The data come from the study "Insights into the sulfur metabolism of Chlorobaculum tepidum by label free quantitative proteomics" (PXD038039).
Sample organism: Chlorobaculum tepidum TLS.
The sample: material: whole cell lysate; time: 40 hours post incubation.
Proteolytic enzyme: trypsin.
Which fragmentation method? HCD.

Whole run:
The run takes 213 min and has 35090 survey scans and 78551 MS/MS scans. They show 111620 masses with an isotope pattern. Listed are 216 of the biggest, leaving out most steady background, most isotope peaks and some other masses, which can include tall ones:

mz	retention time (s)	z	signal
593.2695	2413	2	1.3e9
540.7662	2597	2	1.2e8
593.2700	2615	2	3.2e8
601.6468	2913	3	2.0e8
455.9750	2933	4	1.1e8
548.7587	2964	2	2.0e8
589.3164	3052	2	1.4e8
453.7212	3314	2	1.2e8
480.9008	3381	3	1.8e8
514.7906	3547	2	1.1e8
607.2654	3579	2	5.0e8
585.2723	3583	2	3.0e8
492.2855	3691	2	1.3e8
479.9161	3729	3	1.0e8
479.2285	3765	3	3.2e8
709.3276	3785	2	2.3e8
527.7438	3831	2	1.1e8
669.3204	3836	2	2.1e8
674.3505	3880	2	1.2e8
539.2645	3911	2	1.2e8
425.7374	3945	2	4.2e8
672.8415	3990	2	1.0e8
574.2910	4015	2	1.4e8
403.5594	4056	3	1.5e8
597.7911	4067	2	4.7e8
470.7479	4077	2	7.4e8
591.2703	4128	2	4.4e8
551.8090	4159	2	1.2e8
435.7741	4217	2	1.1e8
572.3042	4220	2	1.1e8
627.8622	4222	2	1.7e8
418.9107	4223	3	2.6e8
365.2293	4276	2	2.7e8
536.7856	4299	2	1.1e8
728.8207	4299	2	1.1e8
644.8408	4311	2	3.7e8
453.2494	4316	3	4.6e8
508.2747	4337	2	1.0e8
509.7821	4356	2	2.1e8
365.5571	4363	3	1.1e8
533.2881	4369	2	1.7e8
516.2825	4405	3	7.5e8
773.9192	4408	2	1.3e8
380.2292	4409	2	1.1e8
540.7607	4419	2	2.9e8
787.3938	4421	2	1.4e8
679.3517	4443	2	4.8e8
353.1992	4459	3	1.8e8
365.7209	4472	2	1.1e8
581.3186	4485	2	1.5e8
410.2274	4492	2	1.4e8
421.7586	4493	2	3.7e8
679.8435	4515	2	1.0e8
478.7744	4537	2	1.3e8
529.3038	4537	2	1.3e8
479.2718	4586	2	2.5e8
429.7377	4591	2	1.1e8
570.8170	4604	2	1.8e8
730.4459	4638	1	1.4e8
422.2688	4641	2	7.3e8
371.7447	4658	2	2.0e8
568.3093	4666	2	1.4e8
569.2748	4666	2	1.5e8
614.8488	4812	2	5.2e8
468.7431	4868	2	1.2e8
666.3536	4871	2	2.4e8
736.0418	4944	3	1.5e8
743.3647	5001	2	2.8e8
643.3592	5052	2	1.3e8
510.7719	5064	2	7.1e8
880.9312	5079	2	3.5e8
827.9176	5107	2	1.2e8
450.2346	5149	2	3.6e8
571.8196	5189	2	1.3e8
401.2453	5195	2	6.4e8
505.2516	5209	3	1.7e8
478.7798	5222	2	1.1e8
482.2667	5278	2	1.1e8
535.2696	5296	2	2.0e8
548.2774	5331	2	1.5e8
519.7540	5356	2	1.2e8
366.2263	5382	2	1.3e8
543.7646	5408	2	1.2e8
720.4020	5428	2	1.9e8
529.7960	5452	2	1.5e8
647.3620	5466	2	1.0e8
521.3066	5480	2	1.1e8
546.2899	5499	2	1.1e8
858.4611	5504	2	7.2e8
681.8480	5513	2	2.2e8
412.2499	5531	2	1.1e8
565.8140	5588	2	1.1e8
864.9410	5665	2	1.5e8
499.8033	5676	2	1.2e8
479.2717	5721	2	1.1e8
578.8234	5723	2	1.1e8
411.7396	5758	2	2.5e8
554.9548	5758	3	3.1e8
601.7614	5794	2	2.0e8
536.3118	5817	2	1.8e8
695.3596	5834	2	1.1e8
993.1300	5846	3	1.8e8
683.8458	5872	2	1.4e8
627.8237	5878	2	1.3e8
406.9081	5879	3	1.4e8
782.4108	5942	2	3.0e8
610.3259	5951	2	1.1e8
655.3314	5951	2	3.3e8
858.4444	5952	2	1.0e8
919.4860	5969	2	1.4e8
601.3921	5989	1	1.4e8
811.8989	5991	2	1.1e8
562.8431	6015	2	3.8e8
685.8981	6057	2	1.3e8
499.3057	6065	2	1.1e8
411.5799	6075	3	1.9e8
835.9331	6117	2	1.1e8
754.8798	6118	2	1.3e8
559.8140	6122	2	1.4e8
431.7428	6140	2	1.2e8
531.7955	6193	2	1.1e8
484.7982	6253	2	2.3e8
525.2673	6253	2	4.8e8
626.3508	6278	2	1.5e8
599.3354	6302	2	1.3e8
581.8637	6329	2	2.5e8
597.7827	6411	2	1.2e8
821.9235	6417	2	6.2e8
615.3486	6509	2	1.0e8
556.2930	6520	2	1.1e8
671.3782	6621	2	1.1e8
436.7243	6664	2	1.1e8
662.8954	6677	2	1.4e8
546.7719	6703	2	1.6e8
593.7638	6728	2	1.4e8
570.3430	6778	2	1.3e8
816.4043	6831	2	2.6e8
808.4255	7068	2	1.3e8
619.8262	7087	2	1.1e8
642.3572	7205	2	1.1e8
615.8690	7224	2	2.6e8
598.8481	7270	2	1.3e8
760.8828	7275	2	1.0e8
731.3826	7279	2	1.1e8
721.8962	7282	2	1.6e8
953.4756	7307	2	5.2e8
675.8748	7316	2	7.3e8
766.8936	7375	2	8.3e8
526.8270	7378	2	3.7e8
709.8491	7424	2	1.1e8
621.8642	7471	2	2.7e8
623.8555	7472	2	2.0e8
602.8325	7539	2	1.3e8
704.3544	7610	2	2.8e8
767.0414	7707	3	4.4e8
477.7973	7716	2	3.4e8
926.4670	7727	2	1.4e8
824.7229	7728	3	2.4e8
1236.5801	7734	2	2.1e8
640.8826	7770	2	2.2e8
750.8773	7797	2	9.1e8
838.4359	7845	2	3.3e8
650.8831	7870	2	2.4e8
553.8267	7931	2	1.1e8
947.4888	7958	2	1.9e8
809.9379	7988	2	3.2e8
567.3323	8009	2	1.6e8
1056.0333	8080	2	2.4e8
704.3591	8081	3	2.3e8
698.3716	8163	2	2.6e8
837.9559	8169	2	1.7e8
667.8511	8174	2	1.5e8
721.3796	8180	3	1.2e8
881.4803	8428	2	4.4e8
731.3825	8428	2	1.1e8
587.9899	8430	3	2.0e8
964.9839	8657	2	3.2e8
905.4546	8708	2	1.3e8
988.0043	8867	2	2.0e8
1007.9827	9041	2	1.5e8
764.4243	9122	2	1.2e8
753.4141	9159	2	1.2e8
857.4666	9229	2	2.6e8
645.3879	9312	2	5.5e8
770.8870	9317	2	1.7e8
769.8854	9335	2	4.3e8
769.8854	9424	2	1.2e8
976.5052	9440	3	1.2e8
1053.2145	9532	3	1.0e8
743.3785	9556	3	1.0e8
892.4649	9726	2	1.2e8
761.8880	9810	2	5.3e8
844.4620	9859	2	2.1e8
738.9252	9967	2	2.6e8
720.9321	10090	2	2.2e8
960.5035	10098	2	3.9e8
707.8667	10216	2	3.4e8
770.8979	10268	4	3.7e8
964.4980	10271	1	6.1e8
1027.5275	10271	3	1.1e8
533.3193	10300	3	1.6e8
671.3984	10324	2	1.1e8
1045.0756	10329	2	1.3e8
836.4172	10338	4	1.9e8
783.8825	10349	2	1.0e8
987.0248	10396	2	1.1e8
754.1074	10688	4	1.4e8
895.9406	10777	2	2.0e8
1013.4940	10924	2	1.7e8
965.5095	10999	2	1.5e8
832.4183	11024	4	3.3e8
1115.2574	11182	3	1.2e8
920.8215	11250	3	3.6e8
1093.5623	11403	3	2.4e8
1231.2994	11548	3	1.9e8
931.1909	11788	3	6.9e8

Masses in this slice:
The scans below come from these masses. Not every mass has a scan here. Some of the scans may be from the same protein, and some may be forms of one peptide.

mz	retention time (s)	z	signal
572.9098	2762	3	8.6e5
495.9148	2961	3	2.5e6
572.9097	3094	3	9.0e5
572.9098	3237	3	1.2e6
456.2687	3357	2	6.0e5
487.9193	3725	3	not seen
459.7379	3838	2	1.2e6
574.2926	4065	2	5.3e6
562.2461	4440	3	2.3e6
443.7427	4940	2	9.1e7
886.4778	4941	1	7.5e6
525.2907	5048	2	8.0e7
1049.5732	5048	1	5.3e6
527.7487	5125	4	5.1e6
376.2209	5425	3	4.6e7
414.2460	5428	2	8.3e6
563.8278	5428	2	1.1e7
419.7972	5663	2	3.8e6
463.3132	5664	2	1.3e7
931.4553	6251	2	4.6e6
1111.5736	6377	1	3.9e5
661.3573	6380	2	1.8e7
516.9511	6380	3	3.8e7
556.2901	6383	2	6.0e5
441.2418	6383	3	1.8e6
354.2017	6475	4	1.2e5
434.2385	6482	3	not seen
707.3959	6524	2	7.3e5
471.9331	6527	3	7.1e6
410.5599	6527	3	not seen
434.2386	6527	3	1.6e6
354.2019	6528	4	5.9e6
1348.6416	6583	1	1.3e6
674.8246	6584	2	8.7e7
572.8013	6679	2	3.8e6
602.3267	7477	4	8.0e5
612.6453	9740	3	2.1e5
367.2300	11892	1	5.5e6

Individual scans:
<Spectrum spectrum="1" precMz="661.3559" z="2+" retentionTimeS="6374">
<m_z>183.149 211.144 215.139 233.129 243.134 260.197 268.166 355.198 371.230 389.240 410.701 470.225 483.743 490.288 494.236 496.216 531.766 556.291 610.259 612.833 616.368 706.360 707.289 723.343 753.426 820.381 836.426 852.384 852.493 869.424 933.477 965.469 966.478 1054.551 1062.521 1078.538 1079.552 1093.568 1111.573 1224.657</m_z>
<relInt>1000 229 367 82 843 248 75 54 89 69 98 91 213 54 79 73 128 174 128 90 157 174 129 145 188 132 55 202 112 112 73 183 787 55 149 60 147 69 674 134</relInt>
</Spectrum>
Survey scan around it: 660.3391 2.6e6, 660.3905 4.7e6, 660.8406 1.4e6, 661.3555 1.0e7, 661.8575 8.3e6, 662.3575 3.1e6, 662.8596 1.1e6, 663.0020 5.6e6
ID: PIGSDVHNIELK
How sure: 0.99
Protein: Large ribosomal subunit protein uL2 (rplB, Q8KAH5)
Fragment matches:
- 260.20: y2
- 389.24: y3
- 616.37: y5
- 753.43: y6
- 852.49: y7
- 1054.55: y9
- 1111.57: y10
- 556.29: y10^2
- 1224.66: y11
- 612.83: y11^2
- 211.14: b2
- 268.17: b3
- 355.20: b4
- 470.23: b5
- 410.70: b8^2
- 933.48: b9
- 1062.52: b10
- 531.77: b10^2
- 371.23: y3-H2O
- 1093.57: y10-H2O
- 183.15: a2
- 215.14: internal IE-CO
- 243.13: internal IE
- 494.24: internal HNIE

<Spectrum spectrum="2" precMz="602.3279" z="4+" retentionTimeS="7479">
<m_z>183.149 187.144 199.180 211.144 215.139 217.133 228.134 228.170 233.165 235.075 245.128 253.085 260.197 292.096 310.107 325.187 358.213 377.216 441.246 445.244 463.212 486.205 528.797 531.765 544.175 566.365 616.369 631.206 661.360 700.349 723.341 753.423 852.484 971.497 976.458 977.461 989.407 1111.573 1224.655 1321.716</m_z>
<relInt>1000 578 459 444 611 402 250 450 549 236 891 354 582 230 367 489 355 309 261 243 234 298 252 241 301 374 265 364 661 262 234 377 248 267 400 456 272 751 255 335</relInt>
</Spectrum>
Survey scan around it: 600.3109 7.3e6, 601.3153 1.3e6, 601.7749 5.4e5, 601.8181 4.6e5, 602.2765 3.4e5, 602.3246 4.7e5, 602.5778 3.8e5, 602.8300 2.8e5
ID: VGNTM(+15.99)PLKNIPIGSDVHNIELK via the M+1 peak
How sure: 0.90
Protein: Large ribosomal subunit protein uL2 (rplB, Q8KAH5)
Fragment matches:
- 260.20: y2
- 616.37: y5
- 753.42: y6
- 377.22: y6^2
- 852.48: y7
- 1111.57: y10
- 1224.66: y11
- 1321.72: y12
- 661.36: y12^2
- 441.25: y12^3
- 971.50: b9
- 325.19: internal NIP
- 566.37: internal PLKNI

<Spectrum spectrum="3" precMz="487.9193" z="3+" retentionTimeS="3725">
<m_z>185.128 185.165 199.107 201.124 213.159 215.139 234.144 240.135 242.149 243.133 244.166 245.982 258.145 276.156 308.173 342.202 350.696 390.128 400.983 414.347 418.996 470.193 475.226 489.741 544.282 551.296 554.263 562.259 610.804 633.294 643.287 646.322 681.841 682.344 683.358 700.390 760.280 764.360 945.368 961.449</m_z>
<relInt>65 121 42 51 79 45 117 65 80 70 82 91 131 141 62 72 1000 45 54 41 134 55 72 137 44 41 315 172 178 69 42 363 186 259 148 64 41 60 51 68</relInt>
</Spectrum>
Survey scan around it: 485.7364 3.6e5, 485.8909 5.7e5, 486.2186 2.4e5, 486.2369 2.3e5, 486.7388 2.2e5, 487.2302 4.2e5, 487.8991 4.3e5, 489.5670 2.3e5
ID: VAAIEYDPNRSAR
How sure: 0.99
Protein: Large ribosomal subunit protein uL2 (rplB, Q8KAH5)
Fragment matches:
- 700.39: y6
- 350.70: y6^2
- 489.74: y8^2
- 554.26: y9^2
- 610.80: y10^2
- 646.32: y11^2
- 681.84: y12^2
- 242.15: b3
- 683.36: y6-NH3
- 961.45: y8-NH3
- 185.13: internal AI
- 215.14: internal IE-CO
- 243.13: internal IE
- 682.34: y12^2 13C
Probable second peptide in the scan: LGHM(+15.99)IQMASGNER (3+), giving b3 308.17, y4 475.23, y5 562.26, y6 633.29

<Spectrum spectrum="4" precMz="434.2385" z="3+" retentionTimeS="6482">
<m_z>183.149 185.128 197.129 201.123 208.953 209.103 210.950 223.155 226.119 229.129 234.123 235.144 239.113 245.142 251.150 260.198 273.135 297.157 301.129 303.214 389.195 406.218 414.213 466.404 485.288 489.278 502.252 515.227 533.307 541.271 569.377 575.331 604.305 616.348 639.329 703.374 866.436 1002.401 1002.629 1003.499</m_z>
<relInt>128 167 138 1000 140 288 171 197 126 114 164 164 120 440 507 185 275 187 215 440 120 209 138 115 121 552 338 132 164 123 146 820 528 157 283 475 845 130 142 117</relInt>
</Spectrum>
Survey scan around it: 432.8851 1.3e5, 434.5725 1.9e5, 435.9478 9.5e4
ID: ALLHYVDGEKR
How sure: 0.99
Protein: Large ribosomal subunit protein uL2 (rplB, Q8KAH5)
Fragment matches:
- 303.21: y2
- 489.28: y4
- 245.14: y4^2
- 604.31: y5
- 703.37: y6
- 866.44: y7
- 1003.50: y8
- 502.25: y8^2
- 185.13: b2
- 414.21: internal LHY
- 515.23: internal HYVD

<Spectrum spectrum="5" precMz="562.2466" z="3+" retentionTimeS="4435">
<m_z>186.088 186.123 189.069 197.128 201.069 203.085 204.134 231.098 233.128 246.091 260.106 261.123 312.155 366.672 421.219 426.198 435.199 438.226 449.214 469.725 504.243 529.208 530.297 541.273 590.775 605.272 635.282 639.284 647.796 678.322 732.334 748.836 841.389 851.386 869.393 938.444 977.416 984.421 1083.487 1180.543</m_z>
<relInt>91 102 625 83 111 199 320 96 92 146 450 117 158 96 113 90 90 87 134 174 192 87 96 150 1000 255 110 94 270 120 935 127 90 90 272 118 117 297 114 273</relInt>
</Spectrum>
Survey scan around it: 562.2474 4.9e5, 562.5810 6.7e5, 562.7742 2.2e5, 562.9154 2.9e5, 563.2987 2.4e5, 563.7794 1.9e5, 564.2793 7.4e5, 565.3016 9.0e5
ID: GMAMNPVDHPMGGGEGK
How sure: 0.99
Protein: Large ribosomal subunit protein uL2 (rplB, Q8KAH5)
Fragment matches:
- 204.13: y2
- 504.24: y6
- 635.28: y7
- 732.33: y8
- 366.67: y8^2
- 869.39: y9
- 435.20: y9^2
- 984.42: y10
- 1083.49: y11
- 1180.54: y12
- 590.78: y12^2
- 647.80: y13^2
- 748.84: y15^2
- 189.07: b2
- 260.11: b3
- 186.12: y2-H2O
- 851.39: y9-H2O
- 426.20: y9-H2O^2
- 639.28: y13-NH3^2
- 197.13: internal PV
- 203.09: internal MA
- 246.09: internal MN
- 312.16: internal PVD
- 449.21: internal PVDH
- 529.21: internal PMGGGE

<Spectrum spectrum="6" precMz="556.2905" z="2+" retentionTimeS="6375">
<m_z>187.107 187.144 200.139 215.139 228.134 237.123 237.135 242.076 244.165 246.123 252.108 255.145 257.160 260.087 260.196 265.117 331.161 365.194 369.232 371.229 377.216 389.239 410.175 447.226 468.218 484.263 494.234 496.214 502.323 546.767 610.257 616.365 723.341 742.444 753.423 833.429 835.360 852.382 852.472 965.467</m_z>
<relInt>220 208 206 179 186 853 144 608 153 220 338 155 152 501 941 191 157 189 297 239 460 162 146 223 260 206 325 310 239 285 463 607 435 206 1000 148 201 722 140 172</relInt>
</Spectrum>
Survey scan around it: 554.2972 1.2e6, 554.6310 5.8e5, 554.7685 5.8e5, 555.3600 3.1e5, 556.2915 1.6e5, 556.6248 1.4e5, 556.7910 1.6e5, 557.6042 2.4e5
Relative to scan 1, the neutral mass is about 210.13 Da lighter. Recurring here: scan 1's y2, y3, y5 and y6. Moved by the same mass: that scan's b5 to 260.09 (b3 here), b9 to 723.34 (b7 here), b10 to 852.38 (b8 here).
ID: GSDVHNIELK
How sure: 0.99
Protein: Large ribosomal subunit protein uL2 (rplB, Q8KAH5)
Fragment matches:
- 260.20: y2
- 389.24: y3
- 502.32: y4
- 616.37: y5
- 753.42: y6
- 377.22: y6^2
- 484.26: y8^2
- 260.09: b3
- 496.21: b5
- 610.26: b6
- 723.34: b7
- 852.38: b8
- 965.47: b9
- 371.23: y3-H2O
- 242.08: b3-H2O
- 835.36: b8-NH3
- 468.22: a5
- 200.14: internal NI-CO
- 228.13: internal NI
- 237.14: internal VH
- 252.11: internal HN
- 365.19: internal HNI
- 494.23: internal HNIE

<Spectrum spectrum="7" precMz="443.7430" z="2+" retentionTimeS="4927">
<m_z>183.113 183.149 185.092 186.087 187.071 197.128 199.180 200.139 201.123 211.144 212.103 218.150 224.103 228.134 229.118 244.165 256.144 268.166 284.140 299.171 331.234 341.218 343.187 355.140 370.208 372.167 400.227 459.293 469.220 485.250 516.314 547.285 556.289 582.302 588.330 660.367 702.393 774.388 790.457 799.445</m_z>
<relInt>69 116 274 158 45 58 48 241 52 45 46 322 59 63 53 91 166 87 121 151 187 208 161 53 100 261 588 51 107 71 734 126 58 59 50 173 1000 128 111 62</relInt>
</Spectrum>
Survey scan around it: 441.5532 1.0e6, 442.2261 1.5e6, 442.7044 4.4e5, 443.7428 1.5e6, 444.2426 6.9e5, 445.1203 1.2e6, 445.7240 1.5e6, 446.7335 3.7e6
ID: SPWGQLAK
How sure: 0.99
Protein: Large ribosomal subunit protein uL2 (rplB, Q8KAH5)
Fragment matches:
- 218.15: y2
- 331.23: y3
- 459.29: y4
- 516.31: y5
- 702.39: y6
- 799.45: y7
- 400.23: y7^2
- 185.09: b2
- 200.14: y2-H2O
- 201.12: y2-NH3
- 343.19: y6-NH3^2
- 186.09: internal GQ
- 256.14: internal PW-CO
- 284.14: internal PW
- 299.17: internal GQL
- 370.21: internal GQLA
- 372.17: internal WGQ
- 469.22: internal PWGQ
- 485.25: internal WGQL
- 582.30: internal PWGQL

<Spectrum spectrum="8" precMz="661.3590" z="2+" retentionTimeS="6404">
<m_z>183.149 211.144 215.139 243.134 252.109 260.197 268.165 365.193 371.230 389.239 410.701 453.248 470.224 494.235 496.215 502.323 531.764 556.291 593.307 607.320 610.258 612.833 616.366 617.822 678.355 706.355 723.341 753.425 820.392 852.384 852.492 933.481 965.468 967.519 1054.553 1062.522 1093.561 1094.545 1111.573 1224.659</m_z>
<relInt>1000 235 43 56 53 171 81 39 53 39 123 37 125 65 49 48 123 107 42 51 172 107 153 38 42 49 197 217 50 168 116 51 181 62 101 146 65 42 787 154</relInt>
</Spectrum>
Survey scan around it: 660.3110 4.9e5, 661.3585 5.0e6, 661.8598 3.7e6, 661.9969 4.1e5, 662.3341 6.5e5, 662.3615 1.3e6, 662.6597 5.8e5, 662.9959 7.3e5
Same precursor as scan 1. Recurring here: that scan's y5, y6, y7, y9, y10, y10^2, y11 and y11^2.
ID: PIGSDVHNIELK
How sure: 0.99
Protein: Large ribosomal subunit protein uL2 (rplB, Q8KAH5)
Fragment matches:
- 260.20: y2
- 389.24: y3
- 502.32: y4
- 616.37: y5
- 753.43: y6
- 852.49: y7
- 967.52: y8
- 1054.55: y9
- 1111.57: y10
- 556.29: y10^2
- 1224.66: y11
- 612.83: y11^2
- 211.14: b2
- 268.17: b3
- 470.22: b5
- 706.36: b7
- 820.39: b8
- 410.70: b8^2
- 933.48: b9
- 1062.52: b10
- 531.76: b10^2
- 371.23: y3-H2O
- 1093.56: y10-H2O
- 1094.55: y10-NH3
- 183.15: a2
- 678.36: a7
- 215.14: internal IE-CO
- 243.13: internal IE
- 252.11: internal HN
- 365.19: internal HNI
- 494.24: internal HNIE

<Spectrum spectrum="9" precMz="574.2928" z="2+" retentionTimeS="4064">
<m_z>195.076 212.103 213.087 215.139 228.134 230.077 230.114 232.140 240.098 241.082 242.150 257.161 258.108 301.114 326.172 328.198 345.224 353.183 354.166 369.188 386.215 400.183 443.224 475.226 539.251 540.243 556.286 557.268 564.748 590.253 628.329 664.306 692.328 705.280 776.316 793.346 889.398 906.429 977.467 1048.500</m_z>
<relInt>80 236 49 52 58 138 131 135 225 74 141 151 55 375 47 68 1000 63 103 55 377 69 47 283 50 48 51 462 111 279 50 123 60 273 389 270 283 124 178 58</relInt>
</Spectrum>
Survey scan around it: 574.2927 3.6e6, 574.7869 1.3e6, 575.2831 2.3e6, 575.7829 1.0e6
ID: VAAIEYDPNR
How sure: 0.99
Protein: Large ribosomal subunit protein uL2 (rplB, Q8KAH5)
Fragment matches:
- 386.22: y3
- 664.31: y5
- 793.35: y6
- 906.43: y7
- 977.47: y8
- 1048.50: y9
- 242.15: b3
- 369.19: y3-NH3
- 776.32: y6-NH3
- 889.40: y7-NH3

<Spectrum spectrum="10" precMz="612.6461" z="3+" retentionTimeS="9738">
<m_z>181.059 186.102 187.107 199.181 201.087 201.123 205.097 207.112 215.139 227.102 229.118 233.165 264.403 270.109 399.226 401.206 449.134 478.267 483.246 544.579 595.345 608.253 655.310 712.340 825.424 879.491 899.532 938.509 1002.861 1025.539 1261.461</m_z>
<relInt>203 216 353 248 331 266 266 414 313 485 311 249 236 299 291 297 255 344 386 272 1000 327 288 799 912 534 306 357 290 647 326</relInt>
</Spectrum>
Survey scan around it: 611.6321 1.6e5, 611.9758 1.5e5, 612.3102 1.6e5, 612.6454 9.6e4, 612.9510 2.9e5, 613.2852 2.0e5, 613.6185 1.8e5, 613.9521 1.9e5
ID: unassigned
Several fragments fit a peptide of similar m/z: AESLLQDFFR (2+), giving b2 201.09, b4 401.21, y5 712.34, y6 825.42, y7 938.51, y8 1025.54

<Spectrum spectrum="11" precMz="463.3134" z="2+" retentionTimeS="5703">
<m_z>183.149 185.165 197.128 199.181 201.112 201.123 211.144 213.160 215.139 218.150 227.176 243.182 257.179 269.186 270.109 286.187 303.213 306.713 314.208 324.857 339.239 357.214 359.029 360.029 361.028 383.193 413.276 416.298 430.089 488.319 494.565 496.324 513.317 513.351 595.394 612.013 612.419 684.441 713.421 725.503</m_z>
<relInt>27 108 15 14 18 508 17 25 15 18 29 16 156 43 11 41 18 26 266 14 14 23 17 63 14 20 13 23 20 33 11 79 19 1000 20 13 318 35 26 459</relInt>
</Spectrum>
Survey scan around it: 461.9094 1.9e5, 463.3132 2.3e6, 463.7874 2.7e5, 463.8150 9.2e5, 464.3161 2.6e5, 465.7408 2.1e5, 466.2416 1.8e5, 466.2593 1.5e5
ID: SLLVPIKR
How sure: 0.99
Protein: Large ribosomal subunit protein uL2 (rplB, Q8KAH5)
Fragment matches:
- 303.21: y2
- 416.30: y3
- 513.35: y4
- 257.18: y4^2
- 612.42: y5
- 306.71: y5^2
- 725.50: y6
- 201.12: b2
- 314.21: b3
- 413.28: b4
- 286.19: y2-NH3
- 496.32: y4-NH3
- 595.39: y5-NH3
- 183.15: internal PI-CO
- 185.17: internal LV-CO
- 197.13: internal VP
- 199.18: internal LL-CO
- 211.14: internal PI
- 213.16: internal LV
- 227.18: internal LL
- 339.24: internal PIK

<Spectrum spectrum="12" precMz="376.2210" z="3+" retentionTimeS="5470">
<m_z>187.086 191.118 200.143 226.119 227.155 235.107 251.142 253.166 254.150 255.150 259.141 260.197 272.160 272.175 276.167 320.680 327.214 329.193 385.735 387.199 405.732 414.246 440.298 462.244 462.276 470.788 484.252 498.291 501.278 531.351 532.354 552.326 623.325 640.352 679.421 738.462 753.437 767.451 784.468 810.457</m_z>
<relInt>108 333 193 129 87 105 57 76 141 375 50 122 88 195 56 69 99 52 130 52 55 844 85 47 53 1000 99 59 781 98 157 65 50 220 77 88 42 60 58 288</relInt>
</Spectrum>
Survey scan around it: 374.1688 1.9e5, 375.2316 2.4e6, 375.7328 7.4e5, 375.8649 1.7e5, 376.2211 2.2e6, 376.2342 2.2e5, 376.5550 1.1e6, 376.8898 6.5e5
ID: WLGIRPQTR
How sure: 0.99
Protein: Large ribosomal subunit protein uL2 (rplB, Q8KAH5)
Fragment matches:
- 276.17: y2
- 501.28: y4
- 251.14: y4^2
- 329.19: y5^2
- 385.74: y6^2
- 414.25: y7^2
- 470.79: y8^2
- 259.14: y2-NH3
- 387.20: y3-NH3
- 484.25: y4-NH3
- 640.35: y5-NH3
- 320.68: y5-NH3^2
- 753.44: y6-NH3
- 810.46: y7-NH3
- 405.73: y7-NH3^2
- 462.28: y8-NH3^2
- 272.18: a2
- 226.12: internal PQ
- 327.21: internal GIR
- 440.30: internal LGIR

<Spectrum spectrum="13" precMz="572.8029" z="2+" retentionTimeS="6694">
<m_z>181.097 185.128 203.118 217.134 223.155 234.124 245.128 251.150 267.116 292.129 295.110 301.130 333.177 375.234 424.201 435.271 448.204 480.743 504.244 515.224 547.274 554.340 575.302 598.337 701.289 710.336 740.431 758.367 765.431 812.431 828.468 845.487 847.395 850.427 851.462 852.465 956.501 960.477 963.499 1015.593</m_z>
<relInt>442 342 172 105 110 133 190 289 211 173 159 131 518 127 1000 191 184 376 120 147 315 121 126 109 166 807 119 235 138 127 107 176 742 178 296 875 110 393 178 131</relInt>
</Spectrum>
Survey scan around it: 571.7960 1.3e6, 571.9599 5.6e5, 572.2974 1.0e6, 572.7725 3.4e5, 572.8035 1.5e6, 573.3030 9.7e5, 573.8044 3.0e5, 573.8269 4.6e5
Compared with scan 4, the neutral mass is about 156.10 Da lighter. Shared peaks include that scan's b2. Shifted by that mass: that scan's y4 to 333.18 (y3 here), y5 to 448.20 (y4 here), y6 to 547.27 (y5 here), y7 to 710.34 (y6 here), y8 to 847.40 (y7 here).
ID: ALLHYVDGEK
How sure: 0.99
Protein: Large ribosomal subunit protein uL2 (rplB, Q8KAH5)
Fragment matches:
- 333.18: y3
- 448.20: y4
- 547.27: y5
- 710.34: y6
- 847.40: y7
- 424.20: y7^2
- 960.48: y8
- 480.74: y8^2
- 185.13: b2
- 435.27: b4
- 598.34: b5
- 812.43: b7
- 223.16: internal LH-CO
- 251.15: internal LH
- 301.13: internal HY
- 515.22: internal HYVD

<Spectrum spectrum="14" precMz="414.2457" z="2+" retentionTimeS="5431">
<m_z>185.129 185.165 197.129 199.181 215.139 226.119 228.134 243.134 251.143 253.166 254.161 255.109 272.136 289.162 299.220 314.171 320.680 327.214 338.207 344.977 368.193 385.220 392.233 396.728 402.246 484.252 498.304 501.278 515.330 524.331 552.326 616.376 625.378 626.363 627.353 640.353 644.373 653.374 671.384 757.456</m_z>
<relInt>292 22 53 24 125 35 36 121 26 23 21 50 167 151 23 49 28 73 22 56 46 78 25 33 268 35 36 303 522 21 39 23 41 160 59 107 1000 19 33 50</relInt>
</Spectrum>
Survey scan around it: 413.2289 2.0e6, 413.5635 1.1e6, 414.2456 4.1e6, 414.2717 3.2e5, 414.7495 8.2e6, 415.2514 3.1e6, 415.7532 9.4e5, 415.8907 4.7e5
ID: GIRPQTR
How sure: 0.80
Protein: Large ribosomal subunit protein uL2 (rplB, Q8KAH5), if the peptide is right
Fragment matches:
- 501.28: y4
- 251.14: y4^2
- 327.21: b3
- 552.33: b5
- 653.37: b6
- 484.25: y4-NH3
- 640.35: y5-NH3
- 320.68: y5-NH3^2
- 299.22: a3
- 524.33: a5
- 625.38: a6

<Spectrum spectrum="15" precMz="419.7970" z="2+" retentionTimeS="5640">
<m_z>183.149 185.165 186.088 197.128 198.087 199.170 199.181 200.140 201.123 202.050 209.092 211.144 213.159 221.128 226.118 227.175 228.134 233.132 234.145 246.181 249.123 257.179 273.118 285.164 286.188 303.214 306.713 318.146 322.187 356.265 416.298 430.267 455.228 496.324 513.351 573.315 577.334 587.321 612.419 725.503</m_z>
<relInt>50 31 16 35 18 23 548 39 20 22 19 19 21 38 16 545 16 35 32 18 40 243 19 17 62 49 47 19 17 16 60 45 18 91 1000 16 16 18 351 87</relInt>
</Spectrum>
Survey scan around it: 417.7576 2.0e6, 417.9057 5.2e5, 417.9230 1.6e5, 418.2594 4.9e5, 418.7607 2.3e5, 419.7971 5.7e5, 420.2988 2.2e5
Relative to scan 11, the neutral mass is about 87.03 Da lighter. The two peak together, so the shorter may have broken off the longer in the ion source. The peaks in common include that scan's y2, y3, y4, y4^2, y5, y5^2 and y6. Moved by the same mass: scan 11's b3 to 227.18 (b2 here).
ID: LLVPIKR
How sure: 0.99
Protein: Large ribosomal subunit protein uL2 (rplB, Q8KAH5)
Fragment matches:
- 303.21: y2
- 416.30: y3
- 513.35: y4
- 257.18: y4^2
- 612.42: y5
- 306.71: y5^2
- 725.50: y6
- 227.18: b2
- 286.19: y2-NH3
- 496.32: y4-NH3
- 199.18: a2
- 183.15: internal PI-CO
- 185.17: internal LV-CO
- 197.13: internal VP
- 211.14: internal PI
- 213.16: internal LV

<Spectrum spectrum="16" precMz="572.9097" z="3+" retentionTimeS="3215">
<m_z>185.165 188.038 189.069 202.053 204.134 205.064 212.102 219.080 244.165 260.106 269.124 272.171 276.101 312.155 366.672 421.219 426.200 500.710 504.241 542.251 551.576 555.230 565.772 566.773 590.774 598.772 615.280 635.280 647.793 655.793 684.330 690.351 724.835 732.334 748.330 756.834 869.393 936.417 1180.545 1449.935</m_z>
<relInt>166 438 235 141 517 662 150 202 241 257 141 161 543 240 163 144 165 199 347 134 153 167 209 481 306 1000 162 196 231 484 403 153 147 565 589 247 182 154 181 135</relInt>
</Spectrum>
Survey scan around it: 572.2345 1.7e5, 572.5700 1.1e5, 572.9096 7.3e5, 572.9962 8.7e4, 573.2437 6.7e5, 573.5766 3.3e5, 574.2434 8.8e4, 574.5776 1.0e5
Relative to scan 5, the neutral mass is about 31.99 Da heavier. Recurring here: that scan's y6, y7, y8, y8^2, y9, y12, y12^2 and y13^2.
ID: GM(+15.99)AM(+15.99)NPVDHPMGGGEGK
How sure: 0.98
Protein: Large ribosomal subunit protein uL2 (rplB, Q8KAH5)
Fragment matches:
- 204.13: y2
- 504.24: y6
- 635.28: y7
- 732.33: y8
- 366.67: y8^2
- 869.39: y9
- 542.25: y11^2
- 1180.55: y12
- 590.77: y12^2
- 647.79: y13^2
- 756.83: y15^2
- 205.06: b2
- 276.10: b3
- 724.84: y15-CH4SO^2
- 212.10: b3-CH4SO
- 551.58: p-CH4SO^3
- 189.07: internal MG
- 219.08: internal M(+15.99)A
- 312.16: internal PVD
- 426.20: internal NPVD

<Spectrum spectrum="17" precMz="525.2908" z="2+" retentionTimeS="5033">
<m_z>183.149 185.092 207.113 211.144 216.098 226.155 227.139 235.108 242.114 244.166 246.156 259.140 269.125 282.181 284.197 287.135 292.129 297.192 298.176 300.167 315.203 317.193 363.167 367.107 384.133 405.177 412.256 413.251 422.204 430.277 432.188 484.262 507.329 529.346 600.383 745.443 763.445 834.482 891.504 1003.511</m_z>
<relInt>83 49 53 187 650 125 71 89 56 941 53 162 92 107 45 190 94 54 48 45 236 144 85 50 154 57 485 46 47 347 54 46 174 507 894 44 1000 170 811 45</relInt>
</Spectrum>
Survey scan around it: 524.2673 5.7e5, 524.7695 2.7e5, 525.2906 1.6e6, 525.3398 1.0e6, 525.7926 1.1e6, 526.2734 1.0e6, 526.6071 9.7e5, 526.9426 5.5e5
ID: SAGAYAVLAAR
How sure: 0.99
Protein: Large ribosomal subunit protein uL2 (rplB, Q8KAH5)
Fragment matches:
- 246.16: y2
- 317.19: y3
- 430.28: y4
- 529.35: y5
- 600.38: y6
- 763.45: y7
- 834.48: y8
- 891.50: y9
- 216.10: b3
- 287.14: b4
- 300.17: y3-NH3
- 413.25: y4-NH3
- 269.13: b4-H2O
- 432.19: b5-H2O
- 259.14: a4
- 207.11: internal AY-CO
- 235.11: internal AY
- 284.20: internal AVL
- 292.13: internal GAY
- 363.17: internal AGAY

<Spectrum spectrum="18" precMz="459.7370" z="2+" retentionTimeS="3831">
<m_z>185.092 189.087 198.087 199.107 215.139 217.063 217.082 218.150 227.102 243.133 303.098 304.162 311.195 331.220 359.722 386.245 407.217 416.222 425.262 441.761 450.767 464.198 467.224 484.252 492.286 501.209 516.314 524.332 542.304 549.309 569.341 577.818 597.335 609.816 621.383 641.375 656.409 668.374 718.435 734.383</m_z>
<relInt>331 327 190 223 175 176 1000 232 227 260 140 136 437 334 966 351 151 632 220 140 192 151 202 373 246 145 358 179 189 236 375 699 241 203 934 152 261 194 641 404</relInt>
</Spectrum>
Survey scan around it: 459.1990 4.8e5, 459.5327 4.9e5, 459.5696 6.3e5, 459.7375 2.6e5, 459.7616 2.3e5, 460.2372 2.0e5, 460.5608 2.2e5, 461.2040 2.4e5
Relative to scan 7, this peptide measures about 31.99 Da heavier. Recurring here: scan 7's b2, y2 and y5. Moved by the same mass, divided by the ion's charge: scan 7's y6 to 734.38, y7^2 to 416.22.
ID: SPW(+31.99)GQLAK
How sure: 0.90
Protein: Large ribosomal subunit protein uL2 (rplB, Q8KAH5)
Fragment matches:
- 218.15: y2
- 516.31: y5
- 734.38: y6
- 416.22: y7^2
- 185.09: b2

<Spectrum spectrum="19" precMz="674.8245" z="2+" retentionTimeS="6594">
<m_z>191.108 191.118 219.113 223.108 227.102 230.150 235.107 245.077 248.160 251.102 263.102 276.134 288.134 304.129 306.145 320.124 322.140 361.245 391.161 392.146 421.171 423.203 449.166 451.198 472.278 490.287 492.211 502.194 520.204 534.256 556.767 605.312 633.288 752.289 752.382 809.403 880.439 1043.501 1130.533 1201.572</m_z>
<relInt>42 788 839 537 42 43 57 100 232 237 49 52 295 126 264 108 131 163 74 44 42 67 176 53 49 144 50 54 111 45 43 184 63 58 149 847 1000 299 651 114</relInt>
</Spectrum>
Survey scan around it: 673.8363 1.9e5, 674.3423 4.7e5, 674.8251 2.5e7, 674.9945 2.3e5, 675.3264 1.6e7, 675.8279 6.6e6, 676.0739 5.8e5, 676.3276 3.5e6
ID: FASYAGFDEITK
How sure: 0.99
Protein: Large ribosomal subunit protein uL2 (rplB, Q8KAH5)
Fragment matches:
- 248.16: y2
- 361.25: y3
- 490.29: y4
- 605.31: y5
- 752.38: y6
- 809.40: y7
- 880.44: y8
- 1043.50: y9
- 1130.53: y10
- 1201.57: y11
- 219.11: b2
- 306.15: b3
- 230.15: y2-H2O
- 472.28: y4-H2O
- 556.77: y10-H2O^2
- 288.13: b3-H2O
- 451.20: b4-H2O
- 191.12: a2
- 223.11: internal SY-CO
- 235.11: internal YA
- 245.08: internal DE
- 251.10: internal SY
- 263.10: internal FD
- 276.13: internal AGF
- 304.13: internal ASY-H2O
- 320.12: internal GFD
- 322.14: internal ASY
- 391.16: internal AGFD
- 392.15: internal FDE
- 449.17: internal GFDE

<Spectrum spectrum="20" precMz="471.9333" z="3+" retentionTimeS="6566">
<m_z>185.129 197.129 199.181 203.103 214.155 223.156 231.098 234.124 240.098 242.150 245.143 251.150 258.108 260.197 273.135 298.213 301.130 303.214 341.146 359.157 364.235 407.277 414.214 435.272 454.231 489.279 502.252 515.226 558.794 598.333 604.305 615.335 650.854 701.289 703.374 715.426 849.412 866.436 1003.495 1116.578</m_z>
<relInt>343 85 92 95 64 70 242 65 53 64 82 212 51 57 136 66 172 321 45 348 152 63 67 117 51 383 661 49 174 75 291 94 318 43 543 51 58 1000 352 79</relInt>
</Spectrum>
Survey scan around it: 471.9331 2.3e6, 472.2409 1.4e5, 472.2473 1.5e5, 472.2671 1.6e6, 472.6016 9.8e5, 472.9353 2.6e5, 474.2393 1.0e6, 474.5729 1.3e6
Relative to scan 4, the neutral mass is about 113.08 Da heavier. Recurring here: scan 4's y2, y4, y4^2, y5, y6, y7, y8 and y8^2. Moved by the same mass: scan 4's b2 to 298.21 (b3 here).
ID: IALLHYVDGEKR
How sure: 0.99
Protein: Large ribosomal subunit protein uL2 (rplB, Q8KAH5)
Fragment matches:
- 303.21: y2
- 489.28: y4
- 245.14: y4^2
- 604.31: y5
- 703.37: y6
- 866.44: y7
- 1003.50: y8
- 502.25: y8^2
- 1116.58: y9
- 558.79: y9^2
- 615.34: y10^2
- 650.85: y11^2
- 185.13: b2
- 298.21: b3
- 849.41: y7-NH3
- 223.16: internal LH-CO
- 251.15: internal LH
- 273.14: internal HY-CO
- 301.13: internal HY
- 364.24: internal LLH
- 414.21: internal LHY
- 435.27: internal ALLH
- 515.23: internal HYVD

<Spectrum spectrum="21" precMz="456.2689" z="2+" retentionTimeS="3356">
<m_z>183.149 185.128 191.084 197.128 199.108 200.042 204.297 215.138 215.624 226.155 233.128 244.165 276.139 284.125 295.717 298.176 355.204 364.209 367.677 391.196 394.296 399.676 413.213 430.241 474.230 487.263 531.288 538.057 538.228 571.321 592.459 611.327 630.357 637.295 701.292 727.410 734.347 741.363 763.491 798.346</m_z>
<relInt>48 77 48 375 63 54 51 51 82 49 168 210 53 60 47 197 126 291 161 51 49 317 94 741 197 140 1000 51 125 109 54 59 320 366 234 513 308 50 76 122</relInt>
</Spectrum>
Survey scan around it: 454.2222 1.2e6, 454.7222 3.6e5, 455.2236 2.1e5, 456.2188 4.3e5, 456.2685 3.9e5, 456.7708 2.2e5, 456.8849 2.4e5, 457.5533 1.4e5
ID: LAPVTPGTR
How sure: 0.99
Protein: Large ribosomal subunit protein uL2 (rplB, Q8KAH5)
Fragment matches:
- 430.24: y4
- 215.62: y4^2
- 531.29: y5
- 630.36: y6
- 727.41: y7
- 364.21: y7^2
- 185.13: b2
- 413.21: y4-NH3
- 355.20: y7-H2O^2
- 197.13: internal PV
- 199.11: internal TP
- 298.18: internal PVT
Probable second peptide in the scan: IPYM(+15.99)TDR (2+), giving y3 391.20, y4 538.23, y5 701.29, y6 798.35

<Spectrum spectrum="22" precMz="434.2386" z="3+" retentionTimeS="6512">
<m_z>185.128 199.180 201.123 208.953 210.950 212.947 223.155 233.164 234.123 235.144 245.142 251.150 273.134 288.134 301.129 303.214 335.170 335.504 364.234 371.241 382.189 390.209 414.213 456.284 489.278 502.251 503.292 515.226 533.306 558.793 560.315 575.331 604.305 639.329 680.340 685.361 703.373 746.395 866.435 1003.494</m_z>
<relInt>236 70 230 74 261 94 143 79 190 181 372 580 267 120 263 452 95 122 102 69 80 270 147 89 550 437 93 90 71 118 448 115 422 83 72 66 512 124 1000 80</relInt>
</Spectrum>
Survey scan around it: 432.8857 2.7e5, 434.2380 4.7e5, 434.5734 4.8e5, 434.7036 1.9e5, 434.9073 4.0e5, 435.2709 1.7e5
The same precursor as scan 4. Recurring here: scan 4's y2, y4, y4^2, y5, y6, y7, y8 and y8^2.
ID: ALLHYVDGEKR
How sure: 0.99
Protein: Large ribosomal subunit protein uL2 (rplB, Q8KAH5)
Fragment matches:
- 303.21: y2
- 489.28: y4
- 245.14: y4^2
- 604.31: y5
- 703.37: y6
- 866.44: y7
- 1003.49: y8
- 502.25: y8^2
- 335.17: y8^3
- 558.79: y9^2
- 185.13: b2
- 685.36: y6-H2O
- 223.16: internal LH-CO
- 251.15: internal LH
- 273.13: internal HY-CO
- 301.13: internal HY
- 364.23: internal LLH
- 414.21: internal LHY
- 515.23: internal HYVD

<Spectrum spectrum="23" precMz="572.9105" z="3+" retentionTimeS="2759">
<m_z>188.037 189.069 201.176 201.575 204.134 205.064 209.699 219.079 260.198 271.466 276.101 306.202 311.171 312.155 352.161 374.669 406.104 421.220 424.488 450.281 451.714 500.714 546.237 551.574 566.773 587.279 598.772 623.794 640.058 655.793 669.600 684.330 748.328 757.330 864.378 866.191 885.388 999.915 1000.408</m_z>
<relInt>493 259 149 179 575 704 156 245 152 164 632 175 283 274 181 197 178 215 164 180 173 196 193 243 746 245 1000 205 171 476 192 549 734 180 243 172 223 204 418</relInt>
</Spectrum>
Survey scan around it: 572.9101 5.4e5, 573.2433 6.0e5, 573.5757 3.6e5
The same precursor as scan 16, but 8 min earlier. A modification may sit on another residue here, which would move the fragments between the two sites. Recurring here: scan 16's b2, b3 and y2.
ID: GM(+15.99)AMNPVDHPM(+15.99)GGGEGK
How sure: 0.98
Protein: Large ribosomal subunit protein uL2 (rplB, Q8KAH5)
Fragment matches:
- 204.13: y2
- 748.33: y8
- 374.67: y8^2
- 885.39: y9
- 1000.41: y10
- 500.71: y10^2
- 598.77: y12^2
- 655.79: y13^2
- 205.06: b2
- 276.10: b3
- 587.28: y7-CH4SO
- 684.33: y8-CH4SO
- 566.77: y12-CH4SO^2
- 623.79: y13-CH4SO^2
- 551.57: p-CH4SO^3
- 219.08: internal M(+15.99)A
- 311.17: internal NPV
- 312.16: internal PVD
- 352.16: internal VDH

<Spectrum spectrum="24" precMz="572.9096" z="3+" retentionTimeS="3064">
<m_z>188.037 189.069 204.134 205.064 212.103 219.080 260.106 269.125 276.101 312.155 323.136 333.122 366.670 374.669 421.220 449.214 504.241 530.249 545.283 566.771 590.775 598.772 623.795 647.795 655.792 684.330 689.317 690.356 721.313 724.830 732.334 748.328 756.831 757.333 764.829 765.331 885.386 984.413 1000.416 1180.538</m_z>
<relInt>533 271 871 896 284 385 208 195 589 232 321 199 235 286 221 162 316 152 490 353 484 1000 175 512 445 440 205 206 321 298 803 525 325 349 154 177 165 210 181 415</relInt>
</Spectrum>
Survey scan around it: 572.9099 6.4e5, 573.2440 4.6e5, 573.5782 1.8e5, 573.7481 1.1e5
Same precursor as scan 16, but 3 min earlier. A modification may sit on another residue here, which would move the fragments between the two sites. The peaks in common include that scan's b2, b3, y2, y6 and y15^2.
ID: GM(+15.99)AMNPVDHPM(+15.99)GGGEGK
How sure: 0.95
Protein: Large ribosomal subunit protein uL2 (rplB, Q8KAH5)
Fragment matches:
- 204.13: y2
- 504.24: y6
- 748.33: y8
- 374.67: y8^2
- 885.39: y9
- 1000.42: y10
- 598.77: y12^2
- 655.79: y13^2
- 721.31: y14^2
- 756.83: y15^2
- 205.06: b2
- 276.10: b3
- 684.33: y8-CH4SO
- 566.77: y12-CH4SO^2
- 623.80: y13-CH4SO^2
- 689.32: y14-CH4SO^2
- 724.83: y15-CH4SO^2
- 212.10: b3-CH4SO
- 219.08: internal M(+15.99)A
- 312.16: internal PVD
- 449.21: internal PVDH
- 757.33: y15^2 13C

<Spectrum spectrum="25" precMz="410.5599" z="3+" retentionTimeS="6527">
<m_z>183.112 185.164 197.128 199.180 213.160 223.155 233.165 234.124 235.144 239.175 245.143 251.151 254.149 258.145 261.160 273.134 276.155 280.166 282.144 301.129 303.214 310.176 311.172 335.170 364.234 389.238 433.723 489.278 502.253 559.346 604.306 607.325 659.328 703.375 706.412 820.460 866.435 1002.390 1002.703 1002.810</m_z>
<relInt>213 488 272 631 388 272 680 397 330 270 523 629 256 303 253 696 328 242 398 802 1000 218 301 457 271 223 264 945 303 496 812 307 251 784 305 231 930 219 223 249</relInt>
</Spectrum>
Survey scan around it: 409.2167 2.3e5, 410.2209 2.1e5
Compared with scan 4, this peptide measures about 71.04 Da lighter. Recurring here: that scan's y2, y4, y4^2, y5, y6, y7 and y8^2.
ID: LLHYVDGEKR
How sure: 0.99
Protein: Large ribosomal subunit protein uL2 (rplB, Q8KAH5)
Fragment matches:
- 303.21: y2
- 489.28: y4
- 245.14: y4^2
- 604.31: y5
- 703.38: y6
- 866.44: y7
- 433.72: y7^2
- 502.25: y8^2
- 335.17: y8^3
- 364.23: b3
- 199.18: a2

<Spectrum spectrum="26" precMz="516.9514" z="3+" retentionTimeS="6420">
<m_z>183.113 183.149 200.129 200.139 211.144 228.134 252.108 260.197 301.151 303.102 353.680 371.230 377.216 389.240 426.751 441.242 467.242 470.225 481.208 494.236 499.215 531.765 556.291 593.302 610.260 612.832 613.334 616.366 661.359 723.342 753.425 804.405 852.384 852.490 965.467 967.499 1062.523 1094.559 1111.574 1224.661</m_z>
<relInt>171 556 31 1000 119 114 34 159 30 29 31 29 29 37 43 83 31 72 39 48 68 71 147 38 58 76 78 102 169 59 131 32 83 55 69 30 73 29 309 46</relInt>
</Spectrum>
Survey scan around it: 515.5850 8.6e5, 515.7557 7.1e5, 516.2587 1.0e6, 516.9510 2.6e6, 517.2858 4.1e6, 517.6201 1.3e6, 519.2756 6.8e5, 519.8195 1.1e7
Compared with scan 8, this peptide measures about 227.13 Da heavier. The two peak together, so the shorter may have broken off the longer in the ion source. Shared peaks include scan 8's y3, y5, y6, y7, y10, y10^2, y11 and y11^2.
ID: NIPIGSDVHNIELK
How sure: 0.99
Protein: Large ribosomal subunit protein uL2 (rplB, Q8KAH5)
Fragment matches:
- 260.20: y2
- 389.24: y3
- 616.37: y5
- 753.43: y6
- 377.22: y6^2
- 852.49: y7
- 426.75: y7^2
- 1111.57: y10
- 556.29: y10^2
- 1224.66: y11
- 612.83: y11^2
- 661.36: y12^2
- 441.24: y12^3
- 228.13: b2
- 467.24: b9^2
- 371.23: y3-H2O
- 200.14: a2
- 183.15: internal IP-CO
- 211.14: internal IP
- 252.11: internal HN
- 470.23: internal PIGSD
- 494.24: internal HNIE
- 613.33: y11^2 13C

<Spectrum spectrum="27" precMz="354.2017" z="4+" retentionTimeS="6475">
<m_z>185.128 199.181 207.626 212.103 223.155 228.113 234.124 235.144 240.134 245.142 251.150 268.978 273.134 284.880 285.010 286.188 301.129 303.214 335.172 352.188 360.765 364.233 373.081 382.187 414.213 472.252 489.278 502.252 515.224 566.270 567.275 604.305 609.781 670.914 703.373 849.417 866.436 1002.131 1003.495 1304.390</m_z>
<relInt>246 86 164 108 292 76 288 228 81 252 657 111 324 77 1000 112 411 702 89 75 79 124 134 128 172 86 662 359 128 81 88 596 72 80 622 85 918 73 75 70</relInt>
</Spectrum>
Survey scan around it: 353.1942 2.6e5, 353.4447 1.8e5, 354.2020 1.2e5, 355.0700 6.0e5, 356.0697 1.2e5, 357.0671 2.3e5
The same neutral mass as scan 20, in a different charge state, but 2 min earlier. The peaks in common include that scan's y2, y4, y4^2, y5, y6, y7, y8 and y8^2.
ID: IALLHYVDGEKR
How sure: 0.99
Protein: Large ribosomal subunit protein uL2 (rplB, Q8KAH5)
Fragment matches:
- 303.21: y2
- 489.28: y4
- 245.14: y4^2
- 604.31: y5
- 703.37: y6
- 352.19: y6^2
- 866.44: y7
- 1003.50: y8
- 502.25: y8^2
- 335.17: y8^3
- 185.13: b2
- 286.19: y2-NH3
- 207.63: y3-H2O^2
- 472.25: y4-NH3
- 849.42: y7-NH3
- 223.16: internal LH-CO
- 251.15: internal LH
- 273.13: internal HY-CO
- 301.13: internal HY
- 364.23: internal LLH
- 414.21: internal LHY
- 515.22: internal HYVD

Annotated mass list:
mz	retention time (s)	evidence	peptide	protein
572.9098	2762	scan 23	GM(+15.99)AMNPVDHPM(+15.99)GGGEGK	rplB
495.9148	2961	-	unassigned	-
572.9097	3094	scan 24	GM(+15.99)AMNPVDHPM(+15.99)GGGEGK	rplB
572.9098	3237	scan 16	GM(+15.99)AM(+15.99)NPVDHPMGGGEGK	rplB
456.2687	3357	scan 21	LAPVTPGTR	rplB
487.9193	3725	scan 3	VAAIEYDPNRSAR	rplB
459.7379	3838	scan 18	SPW(+31.99)GQLAK	rplB
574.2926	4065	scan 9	VAAIEYDPNR	rplB
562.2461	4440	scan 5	GMAMNPVDHPMGGGEGK	rplB
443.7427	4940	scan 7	SPWGQLAK	rplB
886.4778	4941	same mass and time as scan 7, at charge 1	SPWGQLAK	rplB
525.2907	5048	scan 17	SAGAYAVLAAR	rplB
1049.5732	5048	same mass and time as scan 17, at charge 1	SAGAYAVLAAR	rplB
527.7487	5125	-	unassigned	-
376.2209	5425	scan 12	WLGIRPQTR	rplB
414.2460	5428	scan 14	GIRPQTR (uncertain)	rplB, if the peptide is right
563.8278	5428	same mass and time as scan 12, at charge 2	WLGIRPQTR	rplB
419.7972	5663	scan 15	LLVPIKR	rplB
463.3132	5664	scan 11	SLLVPIKR	rplB
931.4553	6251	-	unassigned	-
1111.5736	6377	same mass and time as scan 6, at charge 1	GSDVHNIELK	rplB
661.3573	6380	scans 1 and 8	PIGSDVHNIELK	rplB
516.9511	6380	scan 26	NIPIGSDVHNIELK	rplB
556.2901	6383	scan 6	GSDVHNIELK	rplB
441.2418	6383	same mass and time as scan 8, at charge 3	PIGSDVHNIELK	rplB
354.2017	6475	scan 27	IALLHYVDGEKR	rplB
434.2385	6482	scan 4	ALLHYVDGEKR	rplB
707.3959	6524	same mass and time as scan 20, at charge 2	IALLHYVDGEKR	rplB
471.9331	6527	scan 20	IALLHYVDGEKR	rplB
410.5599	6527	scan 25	LLHYVDGEKR	rplB
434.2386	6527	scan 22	ALLHYVDGEKR	rplB
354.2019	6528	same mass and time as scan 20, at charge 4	IALLHYVDGEKR	rplB
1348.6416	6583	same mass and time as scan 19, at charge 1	FASYAGFDEITK	rplB
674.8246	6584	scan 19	FASYAGFDEITK	rplB
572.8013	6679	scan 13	ALLHYVDGEK	rplB
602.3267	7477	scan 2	VGNTM(+15.99)PLKNIPIGSDVHNIELK via the M+1 peak	rplB
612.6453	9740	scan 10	unassigned	-
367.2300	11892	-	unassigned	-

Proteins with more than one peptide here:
- Scans 1, 2, 3, 4, 5, 6, 7, 8, 9, 11, 12, 13, 15, 16, 17, 18, 19, 20, 21, 22, 23, 24, 25, 26 and 27: 18 peptides of Large ribosomal subunit protein uL2 (rplB, Q8KAH5). These scans cover residues 6-26, 32-39, 78-102, 126-147, 157-167, 213-238 and 250-257 of its 279 residues. Scan 14 may belong here too.